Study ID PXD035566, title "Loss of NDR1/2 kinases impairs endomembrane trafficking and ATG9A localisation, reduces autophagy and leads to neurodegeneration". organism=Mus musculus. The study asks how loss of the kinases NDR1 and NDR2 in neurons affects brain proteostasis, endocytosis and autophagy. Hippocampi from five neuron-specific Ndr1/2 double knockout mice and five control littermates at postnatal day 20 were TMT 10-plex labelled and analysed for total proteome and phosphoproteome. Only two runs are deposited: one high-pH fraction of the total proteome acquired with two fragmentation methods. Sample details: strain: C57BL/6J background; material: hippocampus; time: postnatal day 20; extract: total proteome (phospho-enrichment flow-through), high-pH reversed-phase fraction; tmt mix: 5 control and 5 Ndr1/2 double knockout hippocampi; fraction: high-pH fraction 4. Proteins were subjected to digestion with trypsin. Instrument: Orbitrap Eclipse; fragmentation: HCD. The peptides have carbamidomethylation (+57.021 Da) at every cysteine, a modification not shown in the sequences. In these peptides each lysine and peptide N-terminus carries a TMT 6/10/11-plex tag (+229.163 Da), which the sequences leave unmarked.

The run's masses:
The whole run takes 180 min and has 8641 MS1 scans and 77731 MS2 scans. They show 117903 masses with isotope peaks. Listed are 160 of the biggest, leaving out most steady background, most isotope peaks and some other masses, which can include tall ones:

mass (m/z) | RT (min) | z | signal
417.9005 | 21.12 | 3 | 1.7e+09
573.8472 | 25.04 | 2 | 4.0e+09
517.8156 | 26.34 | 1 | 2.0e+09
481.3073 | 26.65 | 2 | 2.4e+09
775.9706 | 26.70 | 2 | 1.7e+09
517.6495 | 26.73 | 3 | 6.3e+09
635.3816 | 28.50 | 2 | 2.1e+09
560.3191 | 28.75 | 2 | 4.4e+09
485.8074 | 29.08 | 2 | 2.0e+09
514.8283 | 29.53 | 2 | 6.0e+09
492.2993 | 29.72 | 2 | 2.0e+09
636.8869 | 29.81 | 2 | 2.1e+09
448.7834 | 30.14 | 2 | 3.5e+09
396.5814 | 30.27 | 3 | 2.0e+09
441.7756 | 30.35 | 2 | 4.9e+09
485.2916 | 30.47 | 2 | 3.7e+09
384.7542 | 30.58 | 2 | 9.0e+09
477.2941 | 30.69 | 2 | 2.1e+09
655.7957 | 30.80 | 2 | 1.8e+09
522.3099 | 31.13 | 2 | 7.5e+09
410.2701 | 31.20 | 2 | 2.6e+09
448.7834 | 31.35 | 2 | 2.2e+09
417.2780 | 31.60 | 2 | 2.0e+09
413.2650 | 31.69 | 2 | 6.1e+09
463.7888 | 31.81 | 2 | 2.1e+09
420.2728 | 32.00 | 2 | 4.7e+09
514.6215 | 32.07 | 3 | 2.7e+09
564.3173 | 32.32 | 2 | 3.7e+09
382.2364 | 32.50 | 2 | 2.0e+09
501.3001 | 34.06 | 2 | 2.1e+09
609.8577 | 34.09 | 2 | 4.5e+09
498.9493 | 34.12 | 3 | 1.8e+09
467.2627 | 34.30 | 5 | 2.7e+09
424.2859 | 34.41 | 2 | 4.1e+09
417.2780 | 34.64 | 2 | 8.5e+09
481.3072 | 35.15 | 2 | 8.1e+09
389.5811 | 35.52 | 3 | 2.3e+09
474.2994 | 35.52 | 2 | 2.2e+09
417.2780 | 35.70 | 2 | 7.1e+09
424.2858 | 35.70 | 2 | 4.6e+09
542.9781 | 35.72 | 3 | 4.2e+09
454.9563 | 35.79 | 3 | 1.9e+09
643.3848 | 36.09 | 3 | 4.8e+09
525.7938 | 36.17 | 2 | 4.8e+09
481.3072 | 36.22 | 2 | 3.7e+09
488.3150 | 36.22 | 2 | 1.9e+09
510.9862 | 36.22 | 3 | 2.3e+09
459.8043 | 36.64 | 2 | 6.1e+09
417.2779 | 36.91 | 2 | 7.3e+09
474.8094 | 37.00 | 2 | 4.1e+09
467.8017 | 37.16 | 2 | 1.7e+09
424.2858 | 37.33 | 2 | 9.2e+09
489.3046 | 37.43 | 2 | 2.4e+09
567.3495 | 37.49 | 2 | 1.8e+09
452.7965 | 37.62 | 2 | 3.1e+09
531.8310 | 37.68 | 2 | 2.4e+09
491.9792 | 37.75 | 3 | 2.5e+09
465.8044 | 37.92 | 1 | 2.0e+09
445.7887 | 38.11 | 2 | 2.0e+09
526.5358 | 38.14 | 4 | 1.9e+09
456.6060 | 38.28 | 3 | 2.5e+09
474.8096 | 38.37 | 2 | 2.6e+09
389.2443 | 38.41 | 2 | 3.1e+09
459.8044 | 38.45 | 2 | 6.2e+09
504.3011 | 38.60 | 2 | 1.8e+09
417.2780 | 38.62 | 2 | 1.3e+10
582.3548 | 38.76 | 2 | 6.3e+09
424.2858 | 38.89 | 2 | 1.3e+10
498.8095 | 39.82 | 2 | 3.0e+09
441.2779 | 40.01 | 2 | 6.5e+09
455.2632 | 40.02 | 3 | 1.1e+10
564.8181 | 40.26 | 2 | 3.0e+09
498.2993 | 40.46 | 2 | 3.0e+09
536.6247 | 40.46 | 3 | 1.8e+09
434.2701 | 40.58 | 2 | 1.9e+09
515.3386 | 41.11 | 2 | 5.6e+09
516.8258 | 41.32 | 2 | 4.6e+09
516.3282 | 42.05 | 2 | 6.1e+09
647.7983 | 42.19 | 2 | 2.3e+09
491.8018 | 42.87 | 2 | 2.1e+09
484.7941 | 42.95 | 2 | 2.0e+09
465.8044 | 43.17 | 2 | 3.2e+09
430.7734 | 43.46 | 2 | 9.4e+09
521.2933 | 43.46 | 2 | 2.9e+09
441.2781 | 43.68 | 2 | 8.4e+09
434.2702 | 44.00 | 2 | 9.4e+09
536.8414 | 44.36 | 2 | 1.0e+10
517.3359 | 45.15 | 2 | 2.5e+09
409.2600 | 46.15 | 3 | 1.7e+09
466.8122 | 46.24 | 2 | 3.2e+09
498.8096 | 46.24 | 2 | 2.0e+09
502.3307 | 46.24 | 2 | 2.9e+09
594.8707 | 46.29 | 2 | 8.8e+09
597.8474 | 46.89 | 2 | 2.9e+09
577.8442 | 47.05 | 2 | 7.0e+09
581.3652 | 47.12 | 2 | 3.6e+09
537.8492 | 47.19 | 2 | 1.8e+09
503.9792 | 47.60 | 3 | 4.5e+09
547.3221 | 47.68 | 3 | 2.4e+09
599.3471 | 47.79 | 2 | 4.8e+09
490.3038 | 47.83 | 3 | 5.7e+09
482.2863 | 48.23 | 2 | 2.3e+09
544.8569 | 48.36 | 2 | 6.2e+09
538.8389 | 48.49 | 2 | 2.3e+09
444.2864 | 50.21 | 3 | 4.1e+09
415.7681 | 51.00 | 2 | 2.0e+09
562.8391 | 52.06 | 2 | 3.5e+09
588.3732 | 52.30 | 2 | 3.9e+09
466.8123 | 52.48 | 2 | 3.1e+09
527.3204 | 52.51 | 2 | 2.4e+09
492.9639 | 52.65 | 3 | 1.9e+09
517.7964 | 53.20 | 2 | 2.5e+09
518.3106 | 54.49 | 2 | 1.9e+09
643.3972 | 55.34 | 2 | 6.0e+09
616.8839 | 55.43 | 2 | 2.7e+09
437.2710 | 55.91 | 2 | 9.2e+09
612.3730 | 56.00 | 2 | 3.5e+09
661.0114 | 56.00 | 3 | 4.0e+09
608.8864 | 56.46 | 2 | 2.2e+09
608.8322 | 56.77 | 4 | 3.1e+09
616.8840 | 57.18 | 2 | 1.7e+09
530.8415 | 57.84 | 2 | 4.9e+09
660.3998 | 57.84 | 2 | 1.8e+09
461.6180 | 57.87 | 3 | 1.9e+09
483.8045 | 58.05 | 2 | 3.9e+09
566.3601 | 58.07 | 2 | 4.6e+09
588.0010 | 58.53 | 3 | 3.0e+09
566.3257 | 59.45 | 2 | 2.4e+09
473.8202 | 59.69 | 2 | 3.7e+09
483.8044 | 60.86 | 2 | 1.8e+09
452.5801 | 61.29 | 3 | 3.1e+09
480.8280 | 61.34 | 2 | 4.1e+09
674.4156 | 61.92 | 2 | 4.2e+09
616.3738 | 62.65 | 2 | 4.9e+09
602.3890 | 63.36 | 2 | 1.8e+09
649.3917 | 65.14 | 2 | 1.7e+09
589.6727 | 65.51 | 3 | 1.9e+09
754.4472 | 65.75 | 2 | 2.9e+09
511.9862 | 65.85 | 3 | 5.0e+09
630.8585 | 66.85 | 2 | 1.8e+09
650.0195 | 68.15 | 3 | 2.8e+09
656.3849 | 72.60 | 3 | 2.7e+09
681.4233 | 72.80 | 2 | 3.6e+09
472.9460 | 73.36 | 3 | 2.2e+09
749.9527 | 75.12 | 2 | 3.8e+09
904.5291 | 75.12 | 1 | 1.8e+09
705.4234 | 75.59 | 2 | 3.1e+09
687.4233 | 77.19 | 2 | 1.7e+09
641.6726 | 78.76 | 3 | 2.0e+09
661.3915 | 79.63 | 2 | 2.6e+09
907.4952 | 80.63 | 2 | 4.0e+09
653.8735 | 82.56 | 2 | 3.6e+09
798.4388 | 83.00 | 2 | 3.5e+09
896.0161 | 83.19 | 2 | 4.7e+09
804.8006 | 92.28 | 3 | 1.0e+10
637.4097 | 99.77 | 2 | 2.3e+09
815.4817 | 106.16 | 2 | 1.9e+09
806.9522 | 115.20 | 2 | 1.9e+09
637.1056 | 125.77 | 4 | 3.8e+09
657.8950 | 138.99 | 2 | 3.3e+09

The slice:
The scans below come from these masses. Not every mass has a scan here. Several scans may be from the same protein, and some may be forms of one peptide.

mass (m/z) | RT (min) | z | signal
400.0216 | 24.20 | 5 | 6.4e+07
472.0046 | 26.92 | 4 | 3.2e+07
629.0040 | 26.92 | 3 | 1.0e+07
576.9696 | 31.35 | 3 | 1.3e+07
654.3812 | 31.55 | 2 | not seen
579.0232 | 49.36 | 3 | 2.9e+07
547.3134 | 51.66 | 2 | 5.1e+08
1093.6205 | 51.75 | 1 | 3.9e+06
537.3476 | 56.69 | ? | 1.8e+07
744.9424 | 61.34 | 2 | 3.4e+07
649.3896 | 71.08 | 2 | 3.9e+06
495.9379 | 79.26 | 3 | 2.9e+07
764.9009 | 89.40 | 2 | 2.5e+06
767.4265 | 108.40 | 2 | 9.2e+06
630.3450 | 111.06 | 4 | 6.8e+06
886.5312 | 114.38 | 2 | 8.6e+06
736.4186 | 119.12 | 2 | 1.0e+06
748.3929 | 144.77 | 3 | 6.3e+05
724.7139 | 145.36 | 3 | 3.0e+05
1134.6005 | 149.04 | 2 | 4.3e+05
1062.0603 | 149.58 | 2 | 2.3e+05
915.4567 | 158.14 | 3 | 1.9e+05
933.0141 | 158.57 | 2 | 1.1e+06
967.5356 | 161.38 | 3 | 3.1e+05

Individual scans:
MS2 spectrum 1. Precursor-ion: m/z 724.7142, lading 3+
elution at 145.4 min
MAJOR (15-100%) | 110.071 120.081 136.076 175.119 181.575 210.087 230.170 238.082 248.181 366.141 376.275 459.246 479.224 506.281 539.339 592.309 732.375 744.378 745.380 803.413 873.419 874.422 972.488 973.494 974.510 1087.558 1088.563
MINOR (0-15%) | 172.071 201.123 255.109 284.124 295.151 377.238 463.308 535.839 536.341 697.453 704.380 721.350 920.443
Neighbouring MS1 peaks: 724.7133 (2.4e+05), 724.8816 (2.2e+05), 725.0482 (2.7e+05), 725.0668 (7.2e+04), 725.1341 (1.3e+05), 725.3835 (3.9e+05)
Proposed peptides:
  FEPEALGNLVEGLDFHR (prob. 99%)
Protein: Calcium/calmodulin-dependent protein kinase type II subunit alpha (Camk2a, P11798)
Fragment ions: 110.071: imm H, 120.081: imm F, 175.119: y1, 230.170: cleaved tag, 295.151: y2-NH3, 377.238: b1, 459.246: y3, 506.281: b2, 704.380: a4, 732.375: b4, 744.378: y6, 803.413: b5, 873.419: y7, 874.422: y7 13C, 972.488: y8, 1087.558: b8, 1088.563: b8 13C

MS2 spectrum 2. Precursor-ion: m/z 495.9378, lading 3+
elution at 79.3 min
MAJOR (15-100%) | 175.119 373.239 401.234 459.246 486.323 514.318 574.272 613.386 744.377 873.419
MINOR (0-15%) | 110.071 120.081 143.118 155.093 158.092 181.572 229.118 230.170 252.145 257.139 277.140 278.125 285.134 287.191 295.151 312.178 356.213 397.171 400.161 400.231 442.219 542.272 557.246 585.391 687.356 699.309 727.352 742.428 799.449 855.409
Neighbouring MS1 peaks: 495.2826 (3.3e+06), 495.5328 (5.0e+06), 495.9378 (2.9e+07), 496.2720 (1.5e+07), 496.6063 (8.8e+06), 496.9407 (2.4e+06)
Against scan 1, this peptide measures about 686.33 Da lighter. Shared peaks include scan 1's y1, y3, y6 and y7. Shifted by that mass: that scan's b8 to 401.234 (b2 here).
Proposed peptides:
  GNLVEGLDFHR (prob. 99%)
Protein: Calcium/calmodulin-dependent protein kinase type II subunit alpha (Camk2a, P11798)
Fragment ions: 110.071: imm H, 120.081: imm F, 158.092: y1-NH3, 175.119: y1, 229.118: int. VE, 230.170: cleaved tag, 257.139: int. FH-CO, 285.134: int. FH, 287.191: b1, 295.151: y2-NH3, 312.178: y2, 373.239: a2, 400.161: int. DFH, 401.234: b2, 442.219: y3-NH3, 459.246: y3, 486.323: a3, 514.318: b3, 557.246: y4-NH3, 574.272: y4, 585.391: a4, 613.386: b4, 687.356: y5, 727.352: y6-NH3, 742.428: b5, 744.377: y6, 799.449: b6, 855.409: y7-H2O, 873.419: y7

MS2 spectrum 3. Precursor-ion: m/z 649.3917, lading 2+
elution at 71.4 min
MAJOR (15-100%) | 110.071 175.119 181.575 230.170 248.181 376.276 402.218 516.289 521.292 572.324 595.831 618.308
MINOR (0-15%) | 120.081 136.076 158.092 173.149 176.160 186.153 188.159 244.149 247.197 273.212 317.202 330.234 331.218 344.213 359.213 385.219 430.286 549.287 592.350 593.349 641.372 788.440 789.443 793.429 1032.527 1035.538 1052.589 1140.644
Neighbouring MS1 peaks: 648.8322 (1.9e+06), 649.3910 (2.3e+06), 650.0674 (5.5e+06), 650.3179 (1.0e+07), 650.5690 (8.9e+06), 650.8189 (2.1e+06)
Proposed peptides:
  SLYLSEK (prob. 90%)
Protein: Metal transporter CNNM1 (Cnnm1, Q0GA42)
Fragment ions: 136.076: imm Y, 230.170: cleaved tag, 317.202: b1, 344.213: y4-H2O^2, 376.276: y1, 430.286: b2, 592.350: y3, 593.349: b3

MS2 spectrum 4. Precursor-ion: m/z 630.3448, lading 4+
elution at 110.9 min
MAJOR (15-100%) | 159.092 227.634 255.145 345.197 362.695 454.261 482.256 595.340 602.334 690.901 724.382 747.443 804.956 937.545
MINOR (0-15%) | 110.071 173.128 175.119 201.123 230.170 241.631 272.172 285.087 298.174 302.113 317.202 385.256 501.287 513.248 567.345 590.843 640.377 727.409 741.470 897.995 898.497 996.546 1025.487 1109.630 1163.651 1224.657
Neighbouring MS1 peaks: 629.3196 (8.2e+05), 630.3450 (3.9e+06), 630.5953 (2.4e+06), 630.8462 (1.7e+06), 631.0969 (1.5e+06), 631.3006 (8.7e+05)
Proposed peptides:
  DHLEWDLTVSRPLNVELPR (prob. 99%)
Protein: Protein-serine O-palmitoleoyltransferase porcupine (Porcn, Q9JJJ7)
Fragment ions: 110.071: imm H, 159.092: imm W, 173.128: int. TV-CO, 175.119: y1, 201.123: int. TV, 230.170: cleaved tag, 241.631: b2^2, 255.145: y2-NH3, 272.172: y2, 298.174: b3^2, 302.113: int. WD, 317.202: a1, 345.197: b1, 362.695: b4^2, 385.256: y3, 454.261: a2, 482.256: b2, 513.248: b6^2, 567.345: a3, 590.843: y10^2, 595.340: b3, 640.377: y11^2, 690.901: y12^2, 724.382: b4, 727.409: y6, 747.443: y13^2, 804.956: y14^2, 897.995: y15^2, 898.497: y15^2 13C, 937.545: y8, 1025.487: b6, 1163.651: y10-NH3

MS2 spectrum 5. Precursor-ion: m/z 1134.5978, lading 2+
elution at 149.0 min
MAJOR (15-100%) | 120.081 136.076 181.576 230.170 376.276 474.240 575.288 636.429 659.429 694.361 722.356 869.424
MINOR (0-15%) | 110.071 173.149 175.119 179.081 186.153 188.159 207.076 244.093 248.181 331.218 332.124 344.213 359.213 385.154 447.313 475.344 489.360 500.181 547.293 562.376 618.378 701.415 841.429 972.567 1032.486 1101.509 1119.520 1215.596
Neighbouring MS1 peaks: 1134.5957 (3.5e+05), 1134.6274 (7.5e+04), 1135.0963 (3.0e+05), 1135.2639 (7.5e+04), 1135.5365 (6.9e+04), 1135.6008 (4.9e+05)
Proposed peptides:
  EDTFFYSLVYDPSVK (prob. 99%)
Protein: Metastasis-associated protein MTA3 (Mta3, Q924K8)
Fragment ions: 120.081: imm F, 136.076: imm Y, 230.170: cleaved tag, 331.218: a1, 359.213: b1, 376.276: y1, 474.240: b2, 475.344: y2, 547.293: a3, 562.376: y3, 575.288: b3, 659.429: y4, 694.361: a4, 722.356: b4, 841.429: a5, 869.424: b5, 1032.486: b6, 1101.509: b7-H2O, 1119.520: b7

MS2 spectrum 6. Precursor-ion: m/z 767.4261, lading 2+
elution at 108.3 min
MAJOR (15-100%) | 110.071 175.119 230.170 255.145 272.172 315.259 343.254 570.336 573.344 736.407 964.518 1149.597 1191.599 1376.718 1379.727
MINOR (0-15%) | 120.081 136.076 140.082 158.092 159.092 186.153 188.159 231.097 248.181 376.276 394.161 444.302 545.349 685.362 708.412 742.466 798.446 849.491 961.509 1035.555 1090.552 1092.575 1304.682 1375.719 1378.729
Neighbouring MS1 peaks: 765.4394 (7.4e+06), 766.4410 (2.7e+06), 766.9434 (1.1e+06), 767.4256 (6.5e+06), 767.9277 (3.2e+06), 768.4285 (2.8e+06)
Proposed peptides:
  ITQ(deam)YLDAGGIPR (prob. 99%)
Protein: Calcium/calmodulin-dependent protein kinase type II subunit alpha (Camk2a, P11798)
Fragment ions: 136.076: imm Y, 158.092: y1-NH3, 175.119: y1, 230.170: cleaved tag, 231.097: int. TQ(deam), 255.145: y2-NH3, 272.172: y2, 315.259: a1, 343.254: b1, 394.161: int. TQ(deam)Y, 444.302: b2, 545.349: a3, 570.336: y6, 573.344: b3, 685.362: y7, 708.412: a4, 736.407: b4, 798.446: y8, 849.491: b5, 961.509: y9, 964.518: b6, 1035.555: b7, 1090.552: y10, 1092.575: b8, 1149.597: b9, 1191.599: y11

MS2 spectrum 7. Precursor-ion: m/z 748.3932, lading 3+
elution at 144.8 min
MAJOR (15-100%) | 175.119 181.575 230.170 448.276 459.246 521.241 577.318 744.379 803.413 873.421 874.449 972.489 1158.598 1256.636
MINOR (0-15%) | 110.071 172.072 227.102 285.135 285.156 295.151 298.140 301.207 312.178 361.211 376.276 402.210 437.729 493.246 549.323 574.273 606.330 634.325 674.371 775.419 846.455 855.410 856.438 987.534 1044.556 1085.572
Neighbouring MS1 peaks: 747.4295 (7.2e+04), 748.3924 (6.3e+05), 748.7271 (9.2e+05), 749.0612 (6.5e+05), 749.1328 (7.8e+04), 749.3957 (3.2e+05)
Compared with scan 1, this peptide measures about 71.04 Da heavier. Recurring here: that scan's y1, y3, y6, y7 and y8. Shifted by that mass: that scan's b1 to 448.276 (b2 here), b2 to 577.318 (b3 here), b4 to 803.413 (b5 here), b5 to 874.449 (b6 here), b8 to 1158.598 (b9 here).
Proposed peptides:
  AFEPEALGNLVEGLDFHR (prob. 99%)
Protein: Calcium/calmodulin-dependent protein kinase type II subunit alpha (Camk2a, P11798)
Fragment ions: 110.071: imm H, 172.072: int. GN, 175.119: y1, 227.102: int. EP, 230.170: cleaved tag, 285.135: int. FH, 285.156: int. LGN, 295.151: y2-NH3, 298.140: int. PEA, 301.207: b1, 312.178: y2, 448.276: b2, 459.246: y3, 549.323: a3, 574.273: y4, 577.318: b3, 674.371: b4, 744.379: y6, 775.419: a5, 803.413: b5, 846.455: a6, 855.410: y7-H2O, 856.438: b6-H2O, 873.421: y7, 874.449: b6, 972.489: y8, 987.534: b7, 1044.556: b8, 1085.572: y9, 1158.598: b9, 1256.636: y11

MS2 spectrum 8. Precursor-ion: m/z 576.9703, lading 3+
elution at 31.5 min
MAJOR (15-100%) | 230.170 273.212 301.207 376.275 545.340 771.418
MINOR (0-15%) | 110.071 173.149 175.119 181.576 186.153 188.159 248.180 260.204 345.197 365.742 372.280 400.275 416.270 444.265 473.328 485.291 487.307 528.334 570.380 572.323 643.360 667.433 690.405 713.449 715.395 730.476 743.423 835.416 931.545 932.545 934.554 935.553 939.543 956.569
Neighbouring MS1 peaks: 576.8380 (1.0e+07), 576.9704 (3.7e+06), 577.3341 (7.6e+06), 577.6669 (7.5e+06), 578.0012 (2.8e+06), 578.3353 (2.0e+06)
Proposed peptides:
  TAQSEETRVWHR (prob. 60%)
Protein: Calcium/calmodulin-dependent protein kinase type II subunit alpha (Camk2a, P11798), if the peptide is right
Fragment ions: 110.071: imm H, 175.119: y1, 230.170: cleaved tag

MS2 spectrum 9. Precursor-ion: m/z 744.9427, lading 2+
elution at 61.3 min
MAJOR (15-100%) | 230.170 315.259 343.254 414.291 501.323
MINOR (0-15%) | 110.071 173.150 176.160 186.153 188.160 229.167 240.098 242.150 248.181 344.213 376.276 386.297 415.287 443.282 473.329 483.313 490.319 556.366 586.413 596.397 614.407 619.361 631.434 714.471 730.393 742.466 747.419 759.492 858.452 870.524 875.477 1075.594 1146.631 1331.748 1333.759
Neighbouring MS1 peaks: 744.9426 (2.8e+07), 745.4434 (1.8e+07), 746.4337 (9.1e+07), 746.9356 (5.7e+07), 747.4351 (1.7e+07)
Proposed peptides:
  LASLQQENK (prob. 99%)
Protein: Coiled-coil domain-containing protein 6 (Ccdc6, D3YZP9)
Fragment ions: 230.170: cleaved tag, 242.150: int. LQ, 315.259: a1, 343.254: b1, 376.276: y1, 386.297: a2, 414.291: b2, 473.329: a3, 483.313: b3-H2O, 490.319: y2, 501.323: b3, 586.413: a4, 596.397: b4-H2O, 614.407: b4, 619.361: y3, 714.471: a5, 730.393: y4-NH3, 742.466: b5, 747.419: y4, 858.452: y5-NH3, 870.524: b6, 875.477: y5, 1075.594: y7, 1146.631: y8

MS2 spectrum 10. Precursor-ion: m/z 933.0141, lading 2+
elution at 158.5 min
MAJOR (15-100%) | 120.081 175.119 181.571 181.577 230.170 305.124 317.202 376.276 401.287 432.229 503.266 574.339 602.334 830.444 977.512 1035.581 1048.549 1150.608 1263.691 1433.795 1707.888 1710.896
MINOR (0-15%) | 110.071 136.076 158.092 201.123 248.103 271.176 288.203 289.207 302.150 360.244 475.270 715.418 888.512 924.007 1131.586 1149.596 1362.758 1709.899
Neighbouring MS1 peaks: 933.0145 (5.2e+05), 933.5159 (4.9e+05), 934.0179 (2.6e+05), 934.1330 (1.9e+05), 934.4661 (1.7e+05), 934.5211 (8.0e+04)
Proposed peptides:
  SDAVLDFATVSEILR (prob. 99%)
Protein: Metal transporter CNNM1 (Cnnm1, Q0GA42)
Fragment ions: 120.081: imm F, 158.092: y1-NH3, 175.119: y1, 201.123: int. TV, 230.170: cleaved tag, 271.176: y2-NH3, 288.203: y2, 289.207: a1, 317.202: b1, 401.287: y3, 432.229: b2, 475.270: a3, 503.266: b3, 574.339: a4, 602.334: b4, 715.418: b5, 830.444: b6, 888.512: y8, 924.007: precursor-H2O^2, 977.512: b7, 1035.581: y9, 1048.549: b8, 1131.586: b9-H2O, 1149.596: b9, 1150.608: y10, 1263.691: y11, 1362.758: y12, 1433.795: y13

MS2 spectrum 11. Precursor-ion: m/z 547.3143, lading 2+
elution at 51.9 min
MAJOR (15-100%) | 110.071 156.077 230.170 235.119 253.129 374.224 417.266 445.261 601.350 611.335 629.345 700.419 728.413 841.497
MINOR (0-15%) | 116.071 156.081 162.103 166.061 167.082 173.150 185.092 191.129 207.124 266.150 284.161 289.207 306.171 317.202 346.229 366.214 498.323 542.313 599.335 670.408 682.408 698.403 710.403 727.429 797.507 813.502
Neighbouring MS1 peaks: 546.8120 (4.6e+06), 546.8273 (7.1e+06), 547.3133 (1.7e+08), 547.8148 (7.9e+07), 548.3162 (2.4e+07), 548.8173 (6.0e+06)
Proposed peptides:
  SGAPSVLPH (prob. 99%)
Protein: Calcium/calmodulin-dependent protein kinase type II subunit alpha (Camk2a, P11798)
Fragment ions: 110.071: imm H, 156.077: y1, 167.082: int. PS-H2O, 185.092: int. PS, 230.170: cleaved tag, 235.119: y2-H2O, 253.129: y2, 266.150: int. PSV-H2O, 284.161: int. PSV, 289.207: a1, 317.202: b1, 346.229: a2, 366.214: y3, 374.224: b2, 417.266: a3, 445.261: b3, 542.313: b4, 601.350: a5, 611.335: b5-H2O, 629.345: b5, 700.419: a6, 710.403: b6-H2O, 728.413: b6, 813.502: a7, 841.497: b7

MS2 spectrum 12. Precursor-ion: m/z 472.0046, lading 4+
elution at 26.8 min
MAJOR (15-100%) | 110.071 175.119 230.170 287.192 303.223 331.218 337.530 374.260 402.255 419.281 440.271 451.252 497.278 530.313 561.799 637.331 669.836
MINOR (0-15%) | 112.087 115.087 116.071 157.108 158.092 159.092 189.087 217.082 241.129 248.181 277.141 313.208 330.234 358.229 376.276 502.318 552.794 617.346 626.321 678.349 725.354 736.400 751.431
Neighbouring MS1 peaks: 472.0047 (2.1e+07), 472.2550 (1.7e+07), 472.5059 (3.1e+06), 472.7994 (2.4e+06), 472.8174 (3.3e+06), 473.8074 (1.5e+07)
Proposed peptides:
  TAQSEETRVWHRR (prob. 99%)
Protein: Calcium/calmodulin-dependent protein kinase type II subunit alpha (Camk2a, P11798)
Fragment ions: 110.071: imm H, 112.087: imm R-NH3, 157.108: y1-H2O, 158.092: y1-NH3, 159.092: imm W, 175.119: y1, 189.087: int. SE-CO, 217.082: int. SE, 230.170: cleaved tag, 303.223: a1, 313.208: y2-H2O, 331.218: b1, 337.530: y7^3, 374.260: a2, 402.255: b2, 451.252: y3-NH3, 497.278: y7-NH3^2, 502.318: a3, 530.313: b3, 561.799: y8-NH3^2, 617.346: b4, 626.321: y9-NH3^2, 637.331: y4-NH3, 669.836: y10-NH3^2, 678.349: y10^2, 736.400: y5-NH3

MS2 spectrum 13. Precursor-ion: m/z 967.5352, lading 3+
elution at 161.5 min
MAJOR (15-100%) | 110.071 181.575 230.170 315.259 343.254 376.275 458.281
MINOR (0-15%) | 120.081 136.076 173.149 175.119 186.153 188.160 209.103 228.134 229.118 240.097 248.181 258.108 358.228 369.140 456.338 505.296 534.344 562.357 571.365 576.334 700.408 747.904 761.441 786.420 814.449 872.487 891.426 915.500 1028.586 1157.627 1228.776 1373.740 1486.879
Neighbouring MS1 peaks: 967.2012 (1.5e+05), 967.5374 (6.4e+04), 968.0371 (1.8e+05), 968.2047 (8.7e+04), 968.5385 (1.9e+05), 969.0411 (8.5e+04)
Proposed peptides:
  IDLENTLEQEQEALVNRLWK picked at isotope +1 (prob. 95%)
Protein: Coiled-coil domain-containing protein 6 (Ccdc6, D3YZP9)
Fragment ions: 230.170: cleaved tag, 315.259: a1, 343.254: b1, 376.275: y1, 458.281: b2, 562.357: y2, 571.365: b3, 700.408: b4, 814.449: b5, 915.500: b6, 1028.586: b7, 1157.627: b8, 1228.776: y8

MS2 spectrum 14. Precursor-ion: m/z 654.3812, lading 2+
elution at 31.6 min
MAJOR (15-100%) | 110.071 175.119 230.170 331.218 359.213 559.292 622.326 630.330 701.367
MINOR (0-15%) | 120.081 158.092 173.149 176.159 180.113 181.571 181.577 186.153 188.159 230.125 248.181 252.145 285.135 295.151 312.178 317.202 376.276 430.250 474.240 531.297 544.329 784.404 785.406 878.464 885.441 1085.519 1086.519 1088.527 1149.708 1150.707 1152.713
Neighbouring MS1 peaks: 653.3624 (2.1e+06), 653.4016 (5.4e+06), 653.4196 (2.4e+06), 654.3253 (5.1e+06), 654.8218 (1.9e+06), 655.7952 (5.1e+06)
Proposed peptides:
  SSPAVSSSK (prob. 55%)
  SSFHLMK (prob. 15%)
  TEAATTAGK (prob. 5%)
The fragments do not clearly separate these candidates.
Protein: DENN domain-containing protein 4C (Dennd4c, A6H8H2), if the peptide is right
Fragment ions (top candidate): 230.170: cleaved tag, 317.202: b1, 376.276: y1

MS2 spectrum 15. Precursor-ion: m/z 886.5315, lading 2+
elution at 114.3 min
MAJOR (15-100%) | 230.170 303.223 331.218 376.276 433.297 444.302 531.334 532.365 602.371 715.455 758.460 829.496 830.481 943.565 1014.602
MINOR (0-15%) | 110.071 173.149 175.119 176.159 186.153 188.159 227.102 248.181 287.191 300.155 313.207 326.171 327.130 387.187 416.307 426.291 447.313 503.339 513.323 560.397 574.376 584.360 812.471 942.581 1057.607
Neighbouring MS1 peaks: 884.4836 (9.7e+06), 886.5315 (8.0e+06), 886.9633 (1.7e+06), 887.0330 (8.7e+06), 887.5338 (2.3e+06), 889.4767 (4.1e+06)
Proposed peptides:
  TISALDLAPEVGK (prob. 99%)
Protein: WD repeat-containing protein 54 (Wdr54, Q9R0D8)
Fragment ions: 227.102: int. PE, 230.170: cleaved tag, 300.155: int. ALD, 303.223: a1, 326.171: int. PEV, 331.218: b1, 376.276: y1, 387.187: int. SALD, 416.307: a2, 426.291: b2-H2O, 433.297: y2, 444.302: b2, 503.339: a3, 513.323: b3-H2O, 531.334: b3, 532.365: y3, 574.376: a4, 584.360: b4-H2O, 602.371: b4, 715.455: b5, 758.460: y5, 812.471: b6-H2O, 829.496: y6, 830.481: b6, 942.581: y7, 943.565: b7, 1014.602: b8, 1057.607: y8

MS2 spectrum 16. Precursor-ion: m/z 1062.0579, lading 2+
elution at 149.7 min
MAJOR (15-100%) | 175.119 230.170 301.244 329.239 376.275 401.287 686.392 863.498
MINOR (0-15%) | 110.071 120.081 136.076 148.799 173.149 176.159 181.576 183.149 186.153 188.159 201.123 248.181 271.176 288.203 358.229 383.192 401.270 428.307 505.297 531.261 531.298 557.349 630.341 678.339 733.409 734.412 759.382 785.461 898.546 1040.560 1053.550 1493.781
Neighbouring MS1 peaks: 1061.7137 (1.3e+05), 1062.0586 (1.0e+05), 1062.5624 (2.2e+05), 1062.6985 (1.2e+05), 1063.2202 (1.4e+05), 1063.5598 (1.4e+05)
Proposed peptides:
  VVEEVLTPLGDCFM(ox)LR (prob. 99%)
Protein: Metal transporter CNNM1 (Cnnm1, Q0GA42)
Fragment ions: 120.081: imm F, 175.119: y1, 230.170: cleaved tag, 271.176: y2-NH3, 288.203: y2, 301.244: a1, 329.239: b1, 383.192: int. PLGD, 428.307: b2, 557.349: b3, 678.339: y5-CH4SO, 686.392: b4, 785.461: b5, 898.546: b6, 1053.550: precursor-NH3^2

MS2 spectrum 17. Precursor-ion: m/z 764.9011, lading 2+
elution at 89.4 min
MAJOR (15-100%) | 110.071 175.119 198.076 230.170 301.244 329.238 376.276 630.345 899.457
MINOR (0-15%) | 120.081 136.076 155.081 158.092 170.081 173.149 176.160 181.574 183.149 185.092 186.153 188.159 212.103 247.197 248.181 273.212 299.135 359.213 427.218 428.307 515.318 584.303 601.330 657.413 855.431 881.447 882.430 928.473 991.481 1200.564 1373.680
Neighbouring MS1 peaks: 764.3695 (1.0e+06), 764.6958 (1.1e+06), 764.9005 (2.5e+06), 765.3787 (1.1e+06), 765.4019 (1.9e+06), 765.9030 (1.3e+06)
Proposed peptides:
  VWDPNSPLTDR (prob. 99%)
Protein: Metastasis-associated protein MTA3 (Mta3, Q924K8)
Fragment ions: 158.092: y1-NH3, 175.119: y1, 185.092: int. SP, 212.103: int. PN, 230.170: cleaved tag, 299.135: int. PNS, 301.244: a1, 329.238: b1, 427.218: int. PLTD, 515.318: b2, 584.303: y5-NH3, 601.330: y5, 630.345: b3, 881.447: y8-H2O, 882.430: y8-NH3, 899.457: y8, 928.473: b6, 1200.564: y10

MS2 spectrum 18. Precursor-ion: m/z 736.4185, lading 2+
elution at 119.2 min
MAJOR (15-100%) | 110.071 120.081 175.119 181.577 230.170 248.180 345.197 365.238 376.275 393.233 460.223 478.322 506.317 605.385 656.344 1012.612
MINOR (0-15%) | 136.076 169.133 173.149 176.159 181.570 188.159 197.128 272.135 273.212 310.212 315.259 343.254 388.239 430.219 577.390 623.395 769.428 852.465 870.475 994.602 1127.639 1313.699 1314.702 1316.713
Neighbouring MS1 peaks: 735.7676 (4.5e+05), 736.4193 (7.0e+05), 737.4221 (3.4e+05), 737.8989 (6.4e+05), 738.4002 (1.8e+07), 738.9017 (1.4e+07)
Proposed peptides:
  DDPVLTLLSNR (prob. 99%)
Protein: Metal transporter CNNM1 (Cnnm1, Q0GA42)
Fragment ions: 175.119: y1, 230.170: cleaved tag, 272.135: y2-NH3, 310.212: int. PVL, 345.197: b1, 460.223: b2, 656.344: b4, 769.428: b5, 852.465: b6-H2O, 870.475: b6, 994.602: y9-H2O, 1012.612: y9, 1127.639: y10

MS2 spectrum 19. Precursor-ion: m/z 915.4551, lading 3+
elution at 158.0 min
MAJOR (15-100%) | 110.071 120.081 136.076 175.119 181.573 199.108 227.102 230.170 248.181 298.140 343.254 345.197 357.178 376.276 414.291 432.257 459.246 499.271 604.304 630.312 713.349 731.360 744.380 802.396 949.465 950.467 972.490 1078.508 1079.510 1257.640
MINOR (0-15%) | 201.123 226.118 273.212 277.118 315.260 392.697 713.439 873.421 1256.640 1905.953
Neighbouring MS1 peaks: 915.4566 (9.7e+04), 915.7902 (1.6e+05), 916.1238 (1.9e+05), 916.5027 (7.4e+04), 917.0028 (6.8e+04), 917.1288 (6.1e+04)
Compared with scan 7, the neutral mass is about 501.19 Da heavier. The peaks in common include that scan's y1, y3, y6, y7, y8 and y11. Shifted by that mass: scan 7's b1 to 802.396 (b6 here), b2 to 949.465 (b7 here), b3 to 1078.508 (b8 here).
Proposed peptides:
  DPGMTAFEPEALGNLVEGLDFHR (prob. 99%)
Protein: Calcium/calmodulin-dependent protein kinase type II subunit alpha (Camk2a, P11798)
Fragment ions: 110.071: imm H, 120.081: imm F, 175.119: y1, 199.108: int. EP-CO, 227.102: int. EP, 230.170: cleaved tag, 277.118: int. FE, 298.140: int. PEA, 345.197: b1, 459.246: y3, 499.271: b3, 630.312: b4, 713.349: b5-H2O, 731.360: b5, 744.380: y6, 802.396: b6, 873.421: y7, 949.465: b7, 972.490: y8, 1078.508: b8, 1079.510: b8 13C, 1256.640: y11

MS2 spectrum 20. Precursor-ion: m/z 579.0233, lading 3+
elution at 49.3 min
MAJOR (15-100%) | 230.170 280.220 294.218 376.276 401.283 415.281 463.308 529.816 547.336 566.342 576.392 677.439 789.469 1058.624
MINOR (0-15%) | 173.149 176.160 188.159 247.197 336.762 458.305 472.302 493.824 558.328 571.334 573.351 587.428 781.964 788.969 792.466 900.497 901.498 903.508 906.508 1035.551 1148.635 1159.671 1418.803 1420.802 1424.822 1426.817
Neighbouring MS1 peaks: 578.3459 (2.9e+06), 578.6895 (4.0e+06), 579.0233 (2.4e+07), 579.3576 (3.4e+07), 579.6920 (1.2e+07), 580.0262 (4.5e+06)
Proposed peptides:
  KLENDTISK (prob. 99%)
Protein: Coiled-coil domain-containing protein 6 (Ccdc6, D3YZP9)
Fragment ions: 230.170: cleaved tag, 294.218: b1^2, 376.276: y1, 415.281: b3^2, 463.308: y2, 472.302: b4^2, 529.816: b5^2, 571.334: b6-H2O^2, 573.351: precursor-NH3^3, 576.392: y3, 587.428: b1, 677.439: y4, 792.466: y5, 906.508: y6, 1035.551: y7, 1058.624: b5, 1148.635: y8, 1159.671: b6

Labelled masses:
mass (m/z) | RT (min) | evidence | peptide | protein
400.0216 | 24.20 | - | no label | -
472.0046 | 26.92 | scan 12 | TAQSEETRVWHRR | Camk2a
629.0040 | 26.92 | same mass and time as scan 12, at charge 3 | TAQSEETRVWHRR | Camk2a
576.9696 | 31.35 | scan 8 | TAQSEETRVWHR (uncertain) | Camk2a, if the peptide is right
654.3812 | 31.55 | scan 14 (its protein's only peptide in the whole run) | SSPAVSSSK (uncertain) | Dennd4c, if the peptide is right (rests on one peptide)
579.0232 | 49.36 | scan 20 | KLENDTISK | Ccdc6
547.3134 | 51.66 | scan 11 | SGAPSVLPH | Camk2a
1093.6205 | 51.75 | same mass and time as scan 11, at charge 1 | SGAPSVLPH | Camk2a
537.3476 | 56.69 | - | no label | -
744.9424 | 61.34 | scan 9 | LASLQQENK | Ccdc6
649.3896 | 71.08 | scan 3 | SLYLSEK | Cnnm1
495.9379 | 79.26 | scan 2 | GNLVEGLDFHR | Camk2a
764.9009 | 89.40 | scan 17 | VWDPNSPLTDR | Mta3
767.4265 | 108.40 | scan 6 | ITQ(deam)YLDAGGIPR | Camk2a
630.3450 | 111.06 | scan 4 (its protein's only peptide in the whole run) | DHLEWDLTVSRPLNVELPR | Porcn (rests on one peptide)
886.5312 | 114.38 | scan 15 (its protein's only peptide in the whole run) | TISALDLAPEVGK | Wdr54 (rests on one peptide)
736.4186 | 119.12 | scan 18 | DDPVLTLLSNR | Cnnm1
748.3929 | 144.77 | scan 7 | AFEPEALGNLVEGLDFHR | Camk2a
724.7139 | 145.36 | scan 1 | FEPEALGNLVEGLDFHR | Camk2a
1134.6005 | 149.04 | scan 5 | EDTFFYSLVYDPSVK | Mta3
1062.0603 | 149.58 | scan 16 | VVEEVLTPLGDCFM(ox)LR | Cnnm1
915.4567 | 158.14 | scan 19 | DPGMTAFEPEALGNLVEGLDFHR | Camk2a
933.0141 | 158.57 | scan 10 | SDAVLDFATVSEILR | Cnnm1
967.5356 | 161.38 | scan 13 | IDLENTLEQEQEALVNRLWK picked at isotope +1 | Ccdc6

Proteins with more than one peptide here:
- Scans 1, 2, 6, 7, 11, 12 and 19: 7 peptides of Calcium/calmodulin-dependent protein kinase type II subunit alpha (Camk2a, P11798). These scans cover residues 374-396, 434-458 and 470-478 of its 478 residues. Scan 8 may belong here too.
- Scans 3, 10, 16 and 18: 4 peptides of Metal transporter CNNM1 (Cnnm1, Q0GA42). These scans cover residues 428-458, 626-632 and 827-837 of its 951 residues.
- Scans 5 and 17: 2 peptides of Metastasis-associated protein MTA3 (Mta3, Q924K8). These scans cover residues 127-141 and 180-190 of its 591 residues.
- Scans 9, 13 and 20: 3 peptides of Coiled-coil domain-containing protein 6 (Ccdc6, D3YZP9). These scans cover residues 56-64, 173-181 and 193-212 of its 469 residues.